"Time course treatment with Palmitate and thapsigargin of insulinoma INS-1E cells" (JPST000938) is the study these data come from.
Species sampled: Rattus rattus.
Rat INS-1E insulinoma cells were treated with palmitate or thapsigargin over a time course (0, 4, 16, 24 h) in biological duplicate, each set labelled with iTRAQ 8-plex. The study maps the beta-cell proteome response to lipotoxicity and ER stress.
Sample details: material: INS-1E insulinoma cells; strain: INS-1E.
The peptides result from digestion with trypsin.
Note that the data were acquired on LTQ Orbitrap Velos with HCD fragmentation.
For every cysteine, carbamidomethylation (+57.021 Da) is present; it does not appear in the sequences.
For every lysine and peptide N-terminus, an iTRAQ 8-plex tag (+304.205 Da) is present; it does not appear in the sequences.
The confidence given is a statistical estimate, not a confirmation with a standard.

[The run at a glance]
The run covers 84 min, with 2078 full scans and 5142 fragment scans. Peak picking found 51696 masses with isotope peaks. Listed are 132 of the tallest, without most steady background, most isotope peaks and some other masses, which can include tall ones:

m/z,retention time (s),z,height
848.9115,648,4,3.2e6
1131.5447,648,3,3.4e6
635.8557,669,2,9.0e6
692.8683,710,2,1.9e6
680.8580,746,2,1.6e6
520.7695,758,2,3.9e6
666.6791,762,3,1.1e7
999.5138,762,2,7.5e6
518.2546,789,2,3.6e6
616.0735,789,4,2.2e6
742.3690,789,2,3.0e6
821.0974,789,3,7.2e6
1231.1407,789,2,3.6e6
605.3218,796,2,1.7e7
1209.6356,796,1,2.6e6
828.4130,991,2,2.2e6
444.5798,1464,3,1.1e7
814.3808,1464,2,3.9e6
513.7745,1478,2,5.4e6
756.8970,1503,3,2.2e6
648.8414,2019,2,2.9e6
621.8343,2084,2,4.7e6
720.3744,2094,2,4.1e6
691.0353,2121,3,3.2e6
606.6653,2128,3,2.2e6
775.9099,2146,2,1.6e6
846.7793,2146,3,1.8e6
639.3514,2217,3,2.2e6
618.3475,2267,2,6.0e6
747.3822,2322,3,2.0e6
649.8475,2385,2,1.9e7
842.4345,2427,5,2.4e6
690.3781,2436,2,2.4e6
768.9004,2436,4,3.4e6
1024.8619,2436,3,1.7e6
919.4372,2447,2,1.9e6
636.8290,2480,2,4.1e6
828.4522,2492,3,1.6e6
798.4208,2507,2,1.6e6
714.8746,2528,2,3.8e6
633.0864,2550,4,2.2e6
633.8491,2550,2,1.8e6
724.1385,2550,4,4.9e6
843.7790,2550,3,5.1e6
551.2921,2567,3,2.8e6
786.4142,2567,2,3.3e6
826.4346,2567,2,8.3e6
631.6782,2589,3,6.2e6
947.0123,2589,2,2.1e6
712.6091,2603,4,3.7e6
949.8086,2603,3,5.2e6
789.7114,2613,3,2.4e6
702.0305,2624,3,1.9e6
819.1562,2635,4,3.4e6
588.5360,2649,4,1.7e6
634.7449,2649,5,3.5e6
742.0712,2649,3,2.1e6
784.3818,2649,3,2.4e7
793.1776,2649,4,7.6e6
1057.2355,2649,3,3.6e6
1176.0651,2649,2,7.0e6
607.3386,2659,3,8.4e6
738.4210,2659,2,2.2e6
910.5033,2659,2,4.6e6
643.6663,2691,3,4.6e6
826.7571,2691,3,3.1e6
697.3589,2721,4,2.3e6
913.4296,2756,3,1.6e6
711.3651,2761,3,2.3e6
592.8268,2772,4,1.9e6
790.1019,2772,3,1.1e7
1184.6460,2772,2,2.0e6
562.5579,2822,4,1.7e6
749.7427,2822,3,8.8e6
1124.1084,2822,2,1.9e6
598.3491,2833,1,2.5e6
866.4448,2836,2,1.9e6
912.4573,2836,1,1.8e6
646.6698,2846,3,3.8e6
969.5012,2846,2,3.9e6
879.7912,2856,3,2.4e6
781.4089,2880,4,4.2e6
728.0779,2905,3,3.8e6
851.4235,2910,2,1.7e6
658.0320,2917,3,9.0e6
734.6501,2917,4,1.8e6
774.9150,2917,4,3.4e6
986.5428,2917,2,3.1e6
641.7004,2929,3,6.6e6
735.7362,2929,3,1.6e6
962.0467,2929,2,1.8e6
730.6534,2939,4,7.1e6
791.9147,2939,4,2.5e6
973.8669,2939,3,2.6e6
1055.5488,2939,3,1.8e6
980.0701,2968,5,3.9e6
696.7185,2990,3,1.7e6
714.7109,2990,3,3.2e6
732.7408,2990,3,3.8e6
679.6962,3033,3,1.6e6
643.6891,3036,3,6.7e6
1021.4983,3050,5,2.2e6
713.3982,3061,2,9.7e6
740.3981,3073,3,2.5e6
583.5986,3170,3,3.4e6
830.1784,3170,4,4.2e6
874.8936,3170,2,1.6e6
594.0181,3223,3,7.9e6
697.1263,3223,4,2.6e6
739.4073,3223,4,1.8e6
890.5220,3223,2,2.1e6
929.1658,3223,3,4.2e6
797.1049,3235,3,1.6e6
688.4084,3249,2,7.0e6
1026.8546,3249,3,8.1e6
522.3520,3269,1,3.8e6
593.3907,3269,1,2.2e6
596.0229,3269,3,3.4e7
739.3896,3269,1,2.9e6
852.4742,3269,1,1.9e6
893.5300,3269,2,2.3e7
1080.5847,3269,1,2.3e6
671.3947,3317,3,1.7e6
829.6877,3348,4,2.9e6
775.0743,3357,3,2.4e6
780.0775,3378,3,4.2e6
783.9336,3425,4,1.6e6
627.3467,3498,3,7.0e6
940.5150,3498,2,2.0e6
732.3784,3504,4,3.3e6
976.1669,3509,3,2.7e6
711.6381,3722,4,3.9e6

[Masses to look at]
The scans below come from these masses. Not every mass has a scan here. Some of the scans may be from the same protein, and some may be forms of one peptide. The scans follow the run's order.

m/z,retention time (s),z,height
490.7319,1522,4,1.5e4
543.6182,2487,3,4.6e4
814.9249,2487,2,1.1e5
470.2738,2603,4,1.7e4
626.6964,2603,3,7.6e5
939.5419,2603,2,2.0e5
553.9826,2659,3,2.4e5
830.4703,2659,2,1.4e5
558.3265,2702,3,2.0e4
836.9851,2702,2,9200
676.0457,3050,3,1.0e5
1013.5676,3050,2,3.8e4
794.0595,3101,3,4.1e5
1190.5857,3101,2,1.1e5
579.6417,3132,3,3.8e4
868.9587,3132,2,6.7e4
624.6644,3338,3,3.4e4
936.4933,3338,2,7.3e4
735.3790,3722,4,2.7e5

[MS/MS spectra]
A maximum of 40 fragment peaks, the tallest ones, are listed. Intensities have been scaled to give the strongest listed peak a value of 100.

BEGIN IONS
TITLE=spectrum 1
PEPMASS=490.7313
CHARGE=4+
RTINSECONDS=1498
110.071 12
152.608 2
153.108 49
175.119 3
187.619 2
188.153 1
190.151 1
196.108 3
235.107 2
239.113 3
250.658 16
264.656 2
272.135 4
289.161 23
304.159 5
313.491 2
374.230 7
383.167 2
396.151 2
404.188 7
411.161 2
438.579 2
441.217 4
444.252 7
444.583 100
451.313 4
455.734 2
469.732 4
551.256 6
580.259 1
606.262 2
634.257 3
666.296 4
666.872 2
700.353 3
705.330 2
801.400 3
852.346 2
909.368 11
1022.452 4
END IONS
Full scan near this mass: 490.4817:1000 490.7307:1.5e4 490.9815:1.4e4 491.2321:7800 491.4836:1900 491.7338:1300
Marked peaks: no ion series assigned
Sequences that fit: not identified

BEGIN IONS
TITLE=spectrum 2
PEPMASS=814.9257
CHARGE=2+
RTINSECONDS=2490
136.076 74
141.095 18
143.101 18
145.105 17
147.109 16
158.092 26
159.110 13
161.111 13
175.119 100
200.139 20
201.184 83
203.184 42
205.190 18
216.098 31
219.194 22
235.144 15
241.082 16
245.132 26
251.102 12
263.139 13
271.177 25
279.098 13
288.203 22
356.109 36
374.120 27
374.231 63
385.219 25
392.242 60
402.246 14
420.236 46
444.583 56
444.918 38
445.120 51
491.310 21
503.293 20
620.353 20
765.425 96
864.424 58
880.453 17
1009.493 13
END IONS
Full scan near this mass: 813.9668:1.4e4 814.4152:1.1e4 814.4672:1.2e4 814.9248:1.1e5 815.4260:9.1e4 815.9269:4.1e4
Marked peaks: 175.119 [y1 +R], 288.203 [y2 +I], 402.246 [y3 +N], 503.293 [y4 +T], 765.425 [y6 +YV], 880.453 [y7 +D], 1009.493 [y8 +E], 392.242 [b1 +S], 491.310 [b2 +V], 620.353 [b3 +E], 864.424 [b5 +ED], 158.092 [y1-NH3], 271.177 [y2-NH3], 385.219 [y3-NH3], 216.098 [int. TN], 235.144 [int. YV-CO], 251.102 [int. DY-CO], 263.139 [int. YV], 279.098 [int. DY], 356.109 [int. EED-H2O], 374.120 [int. EED], 136.076 [imm(Y)]
Sequences that fit: {"SVEEDYVTNIR": 0.99}
Source protein: DnaJ homolog subfamily B member 14 (Dnajb14, A6HW09, Rattus norvegicus)

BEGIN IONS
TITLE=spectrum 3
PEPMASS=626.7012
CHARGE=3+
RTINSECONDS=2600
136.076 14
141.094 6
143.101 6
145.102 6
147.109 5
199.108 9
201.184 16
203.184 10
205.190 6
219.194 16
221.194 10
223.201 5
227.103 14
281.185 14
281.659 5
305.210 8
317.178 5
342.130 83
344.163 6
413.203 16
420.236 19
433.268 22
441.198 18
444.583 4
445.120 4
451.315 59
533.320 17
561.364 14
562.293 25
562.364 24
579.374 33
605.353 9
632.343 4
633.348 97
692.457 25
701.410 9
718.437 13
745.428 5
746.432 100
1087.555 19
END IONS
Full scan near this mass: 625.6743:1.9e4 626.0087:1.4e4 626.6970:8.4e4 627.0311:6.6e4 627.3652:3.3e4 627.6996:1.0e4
Marked peaks: 451.315 [y1 +K], 579.374 [y2 +Q], 692.457 [y3 +I], 433.268 [b1 +Q], 633.348 [b3 +EA], 746.432 [b4 +I], 1087.555 [b7 +PED], 561.364 [y2-H2O], 605.353 [a3], 718.437 [a4], 199.108 [int. PE-CO], 227.103 [int. PE], 342.130 [int. PED], 441.198 [int. PEDV], 305.210 [intact tag]
Sequences that fit: {"QEAIPEDVIQK": 0.90}
Source protein: Insulin-degrading enzyme (Ide, P35559, Rattus norvegicus)

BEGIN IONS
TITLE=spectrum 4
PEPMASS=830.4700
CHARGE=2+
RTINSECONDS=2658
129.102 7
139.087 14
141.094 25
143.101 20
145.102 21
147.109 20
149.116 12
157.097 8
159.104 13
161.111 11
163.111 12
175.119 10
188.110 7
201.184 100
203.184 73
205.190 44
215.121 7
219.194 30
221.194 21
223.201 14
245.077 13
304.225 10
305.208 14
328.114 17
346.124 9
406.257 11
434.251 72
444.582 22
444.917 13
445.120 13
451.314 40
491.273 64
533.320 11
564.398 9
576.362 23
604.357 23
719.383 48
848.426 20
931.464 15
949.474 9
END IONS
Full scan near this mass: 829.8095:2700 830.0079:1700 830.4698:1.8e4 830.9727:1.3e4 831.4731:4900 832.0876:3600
Marked peaks: 451.314 [y1 +K], 564.398 [y2 +I], 434.251 [b1 +E], 491.273 [b2 +G], 604.357 [b3 +I], 719.383 [b4 +D], 848.426 [b5 +E], 949.474 [b6 +T], 931.464 [b6-H2O], 406.257 [a1], 576.362 [a3], 328.114 [int. DET-H2O], 346.124 [int. DET], 305.208 [intact tag]
Sequences that fit: {"EGIDETFIK": 0.99}
Source protein: HEAT repeat-containing protein 1 (Heatr1, M0R3U0, Rattus norvegicus)

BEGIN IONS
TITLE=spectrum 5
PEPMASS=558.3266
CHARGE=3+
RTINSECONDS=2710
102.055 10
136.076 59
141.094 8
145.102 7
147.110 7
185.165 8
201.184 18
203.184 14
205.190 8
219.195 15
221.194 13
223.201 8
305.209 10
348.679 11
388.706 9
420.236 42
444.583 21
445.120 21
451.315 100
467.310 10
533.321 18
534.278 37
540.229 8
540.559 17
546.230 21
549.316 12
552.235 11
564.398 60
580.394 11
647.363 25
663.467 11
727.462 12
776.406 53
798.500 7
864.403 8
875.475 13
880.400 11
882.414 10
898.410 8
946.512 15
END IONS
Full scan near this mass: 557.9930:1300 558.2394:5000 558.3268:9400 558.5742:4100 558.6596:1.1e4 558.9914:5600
Marked peaks: 451.315 [y1 +K], 564.398 [y2 +L], 727.462 [y3 +Y], 798.500 [y4 +A], 420.236 [b1 +D], 534.278 [b2 +N], 647.363 [b3 +I], 776.406 [b4 +E], 875.475 [b5 +V], 946.512 [b6 +A], 102.055 [imm(E)], 136.076 [imm(Y)], 305.209 [intact tag]
Sequences that fit: {"DNIEVAYLK": 0.99}
Source protein: Insulin-degrading enzyme (Ide, P35559, Rattus norvegicus)

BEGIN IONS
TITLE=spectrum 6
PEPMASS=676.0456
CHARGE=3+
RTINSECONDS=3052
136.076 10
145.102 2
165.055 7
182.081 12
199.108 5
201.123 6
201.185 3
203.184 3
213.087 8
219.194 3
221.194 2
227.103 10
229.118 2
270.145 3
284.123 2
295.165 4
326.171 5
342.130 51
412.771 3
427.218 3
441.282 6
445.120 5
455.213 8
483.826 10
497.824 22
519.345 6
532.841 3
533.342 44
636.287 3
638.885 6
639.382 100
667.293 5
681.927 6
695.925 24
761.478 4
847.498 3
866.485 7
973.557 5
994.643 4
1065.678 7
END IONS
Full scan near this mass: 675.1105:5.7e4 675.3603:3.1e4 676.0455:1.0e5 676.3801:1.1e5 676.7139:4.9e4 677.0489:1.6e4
Marked peaks: 182.081 [y1 +Y], 295.165 [y2 +L], 636.287 [y5 +PED], 412.771 [b2^2+ +SK], 441.282 [b3^2+ +G], 994.643 [b4 +L], 497.824 [b4^2+], 1065.678 [b5 +A], 533.342 [b5^2+], 639.382 [b7^2+ +PD], 695.925 [b8^2+ +L], 866.485 [b11^2+ +PED], 199.108 [int. PE-CO], 201.123 [int. DL-CO], 213.087 [int. PD], 227.103 [int. PE], 229.118 [int. DL], 284.123 [int. APD], 326.171 [int. PDL], 342.130 [int. PED], 455.213 [int. DLPE], 667.293 [int. PDLPED], 136.076 [imm(Y)]
Sequences that fit: {"SKGLAPDLPEDLY": 0.99}
Source protein: Small ribosomal subunit protein uS15 (Rps13, P62278, Rattus norvegicus)

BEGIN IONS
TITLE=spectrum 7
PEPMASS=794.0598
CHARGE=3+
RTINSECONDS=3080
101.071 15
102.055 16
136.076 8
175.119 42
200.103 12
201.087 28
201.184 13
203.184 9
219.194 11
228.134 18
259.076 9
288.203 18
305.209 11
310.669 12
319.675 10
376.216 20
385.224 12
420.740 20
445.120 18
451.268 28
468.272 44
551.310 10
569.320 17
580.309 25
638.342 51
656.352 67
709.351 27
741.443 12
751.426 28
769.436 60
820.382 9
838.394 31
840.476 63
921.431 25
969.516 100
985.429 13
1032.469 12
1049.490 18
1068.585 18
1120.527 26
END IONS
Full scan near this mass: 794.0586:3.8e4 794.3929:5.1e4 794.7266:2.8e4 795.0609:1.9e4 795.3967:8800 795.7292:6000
Marked peaks: 175.119 [y1 +R], 288.203 [y2 +L], 451.268 [y3 +Y], 580.309 [y4 +E], 709.351 [y5 +E], 838.394 [y6 +E], 985.429 [y7 +M[Oxidation]], 468.272 [b1 +Y], 569.320 [b2 +T], 656.352 [b3 +S], 769.436 [b4 +I], 840.476 [b5 +A], 969.516 [b6 +E], 1068.585 [b7 +V], 820.382 [y6-H2O], 921.431 [y7-CH4SO], 1049.490 [y8-CH4SO], 1120.527 [y9-CH4SO], 551.310 [b2-H2O], 638.342 [b3-H2O], 751.426 [b4-H2O], 741.443 [a4], 200.103 [int. QA], 201.087 [int. AE], 228.134 [int. VQ], 101.071 [imm(Q)], 102.055 [imm(E)], 136.076 [imm(Y)], 305.209 [intact tag]
Sequences that fit: {"YTSIAEVQAQM[Oxidation]EEEYLR": 0.99}
Source protein: Striatin-interacting protein 1 (Strip1, G3V8E2, Rattus norvegicus)

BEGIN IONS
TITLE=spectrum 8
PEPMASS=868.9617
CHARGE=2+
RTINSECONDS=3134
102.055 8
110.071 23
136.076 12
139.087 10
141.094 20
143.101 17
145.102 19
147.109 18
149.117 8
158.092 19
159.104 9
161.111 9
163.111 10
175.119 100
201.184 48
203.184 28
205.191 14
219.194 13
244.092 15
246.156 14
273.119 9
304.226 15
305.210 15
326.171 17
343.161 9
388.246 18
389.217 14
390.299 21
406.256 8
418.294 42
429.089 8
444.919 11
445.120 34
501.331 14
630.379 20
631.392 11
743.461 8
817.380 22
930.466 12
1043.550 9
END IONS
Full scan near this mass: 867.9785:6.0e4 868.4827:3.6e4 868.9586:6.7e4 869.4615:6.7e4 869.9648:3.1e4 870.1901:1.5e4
Marked peaks: 175.119 [y1 +R], 389.217 [y3 +VD], 817.380 [y7], 930.466 [y8 +L], 1043.550 [y9 +L], 418.294 [b1 +I], 158.092 [y1-NH3], 273.119 [y2-NH3], 501.331 [b2-CH4SO], 630.379 [b3-CH4SO], 743.461 [b4-CH4SO], 390.299 [a1], 343.161 [int. NEV], 102.055 [imm(E)], 305.210 [intact tag], 631.392 [b3-CH4SO 13C]
Sequences that fit: {"IM[Oxidation]ELLGQNEVDR": 0.99}
Source protein: Uridine-cytidine kinase (Uck1, F7EXY3, Rattus norvegicus)

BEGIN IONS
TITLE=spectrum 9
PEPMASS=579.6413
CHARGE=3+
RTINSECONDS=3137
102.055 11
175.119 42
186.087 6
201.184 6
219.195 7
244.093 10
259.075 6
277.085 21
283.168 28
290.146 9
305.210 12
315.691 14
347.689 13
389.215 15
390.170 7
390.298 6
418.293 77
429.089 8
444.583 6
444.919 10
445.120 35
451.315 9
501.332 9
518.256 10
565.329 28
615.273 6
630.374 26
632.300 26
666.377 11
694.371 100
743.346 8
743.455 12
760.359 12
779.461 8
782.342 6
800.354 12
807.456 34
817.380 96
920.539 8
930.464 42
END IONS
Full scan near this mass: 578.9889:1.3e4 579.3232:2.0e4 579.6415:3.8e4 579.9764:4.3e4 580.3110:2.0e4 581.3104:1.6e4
Same neutral mass as scan 8, at another charge and at about the same time. The peaks in common include scan 8's b1, y1, y3, y7 and y8.
Marked peaks: 175.119 [y1 +R], 290.146 [y2 +D], 389.215 [y3 +V], 518.256 [y4 +E], 632.300 [y5 +N], 760.359 [y6 +Q], 817.380 [y7 +G], 930.464 [y8 +L], 418.293 [b1 +I], 565.329 [b2 +M[Oxidation]], 694.371 [b3 +E], 807.456 [b4 +L], 920.539 [b5 +L], 615.273 [y5-NH3], 800.354 [y7-NH3], 501.332 [b2-CH4SO], 630.374 [b3-CH4SO], 743.455 [b4-CH4SO], 390.298 [a1], 666.377 [a3], 779.461 [a4], 186.087 [int. GQ], 244.093 [int. NE], 259.075 [int. M[Oxidation]E-H2O], 277.085 [int. M[Oxidation]E], 390.170 [int. M[Oxidation]EL], 102.055 [imm(E)], 305.210 [intact tag]
Sequences that fit: {"IM[Oxidation]ELLGQNEVDR": 0.99}
Source protein: Uridine-cytidine kinase (Uck1, F7EXY3, Rattus norvegicus)

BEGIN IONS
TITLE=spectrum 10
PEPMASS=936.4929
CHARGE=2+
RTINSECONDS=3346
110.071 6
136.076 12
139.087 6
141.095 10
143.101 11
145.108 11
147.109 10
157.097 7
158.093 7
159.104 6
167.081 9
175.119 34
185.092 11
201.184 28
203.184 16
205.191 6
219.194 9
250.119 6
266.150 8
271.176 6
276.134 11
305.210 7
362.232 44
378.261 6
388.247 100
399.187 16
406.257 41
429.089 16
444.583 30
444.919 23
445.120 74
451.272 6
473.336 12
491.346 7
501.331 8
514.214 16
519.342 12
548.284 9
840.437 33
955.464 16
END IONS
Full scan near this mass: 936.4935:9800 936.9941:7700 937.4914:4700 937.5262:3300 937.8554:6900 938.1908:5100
Marked peaks: 175.119 [y1 +R], 451.272 [y3 +YL], 840.437 [y6 +FQN], 955.464 [y7 +D], 406.257 [b1 +T], 519.342 [b2 +I], 158.093 [y1-NH3], 271.176 [y2-NH3], 548.284 [y4-NH3], 501.331 [b2-H2O], 378.261 [a1], 491.346 [a2], 399.187 [int. PSVD], 514.214 [int. PSVDD], 136.076 [imm(Y)], 305.210 [intact tag]
Sequences that fit: {"TIPSVDDFQNYLR": 0.99}
Source protein: Ras and Rab interactor 2 (Rin2, A0ABK0LNS3, Rattus norvegicus)

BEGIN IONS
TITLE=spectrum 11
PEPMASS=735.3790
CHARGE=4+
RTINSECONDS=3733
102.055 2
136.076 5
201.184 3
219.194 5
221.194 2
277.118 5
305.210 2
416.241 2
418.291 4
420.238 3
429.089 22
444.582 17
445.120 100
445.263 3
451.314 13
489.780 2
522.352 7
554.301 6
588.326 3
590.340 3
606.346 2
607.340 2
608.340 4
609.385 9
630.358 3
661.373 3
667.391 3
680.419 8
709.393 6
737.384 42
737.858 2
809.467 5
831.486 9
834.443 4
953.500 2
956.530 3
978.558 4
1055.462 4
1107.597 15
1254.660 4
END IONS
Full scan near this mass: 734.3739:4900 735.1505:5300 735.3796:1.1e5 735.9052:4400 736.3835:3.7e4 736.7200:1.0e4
Marked peaks: no ion series assigned
Sequences that fit: no peptide assigned

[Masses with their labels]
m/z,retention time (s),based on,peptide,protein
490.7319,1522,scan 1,unknown,-
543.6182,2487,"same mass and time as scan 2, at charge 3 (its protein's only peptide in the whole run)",SVEEDYVTNIR,Dnajb14 (rests on one peptide)
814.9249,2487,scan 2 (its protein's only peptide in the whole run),SVEEDYVTNIR,Dnajb14 (rests on one peptide)
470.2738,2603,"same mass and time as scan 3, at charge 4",QEAIPEDVIQK,Ide
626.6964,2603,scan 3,QEAIPEDVIQK,Ide
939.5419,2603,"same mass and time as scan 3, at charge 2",QEAIPEDVIQK,Ide
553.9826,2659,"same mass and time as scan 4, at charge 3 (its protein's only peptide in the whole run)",EGIDETFIK,Heatr1 (rests on one peptide)
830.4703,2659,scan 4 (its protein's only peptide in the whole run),EGIDETFIK,Heatr1 (rests on one peptide)
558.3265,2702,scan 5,DNIEVAYLK,Ide
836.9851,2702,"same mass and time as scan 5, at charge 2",DNIEVAYLK,Ide
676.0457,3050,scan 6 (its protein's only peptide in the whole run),SKGLAPDLPEDLY,Rps13 (rests on one peptide)
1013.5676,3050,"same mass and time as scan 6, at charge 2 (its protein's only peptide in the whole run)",SKGLAPDLPEDLY,Rps13 (rests on one peptide)
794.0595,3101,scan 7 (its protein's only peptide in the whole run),YTSIAEVQAQM[Oxidation]EEEYLR,Strip1 (rests on one peptide)
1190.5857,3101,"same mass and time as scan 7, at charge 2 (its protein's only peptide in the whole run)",YTSIAEVQAQM[Oxidation]EEEYLR,Strip1 (rests on one peptide)
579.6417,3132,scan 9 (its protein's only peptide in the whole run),IM[Oxidation]ELLGQNEVDR,Uck1 (rests on one peptide)
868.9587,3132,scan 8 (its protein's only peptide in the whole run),IM[Oxidation]ELLGQNEVDR,Uck1 (rests on one peptide)
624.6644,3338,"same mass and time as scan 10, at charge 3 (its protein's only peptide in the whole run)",TIPSVDDFQNYLR,Rin2 (rests on one peptide)
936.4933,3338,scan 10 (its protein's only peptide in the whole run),TIPSVDDFQNYLR,Rin2 (rests on one peptide)
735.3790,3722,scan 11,unknown,-

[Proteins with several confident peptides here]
- Scans 3 and 5: 2 peptides of Insulin-degrading enzyme (Ide, P35559, Rattus norvegicus). These scans cover residues 502-512 and 921-929 of its 1019 residues.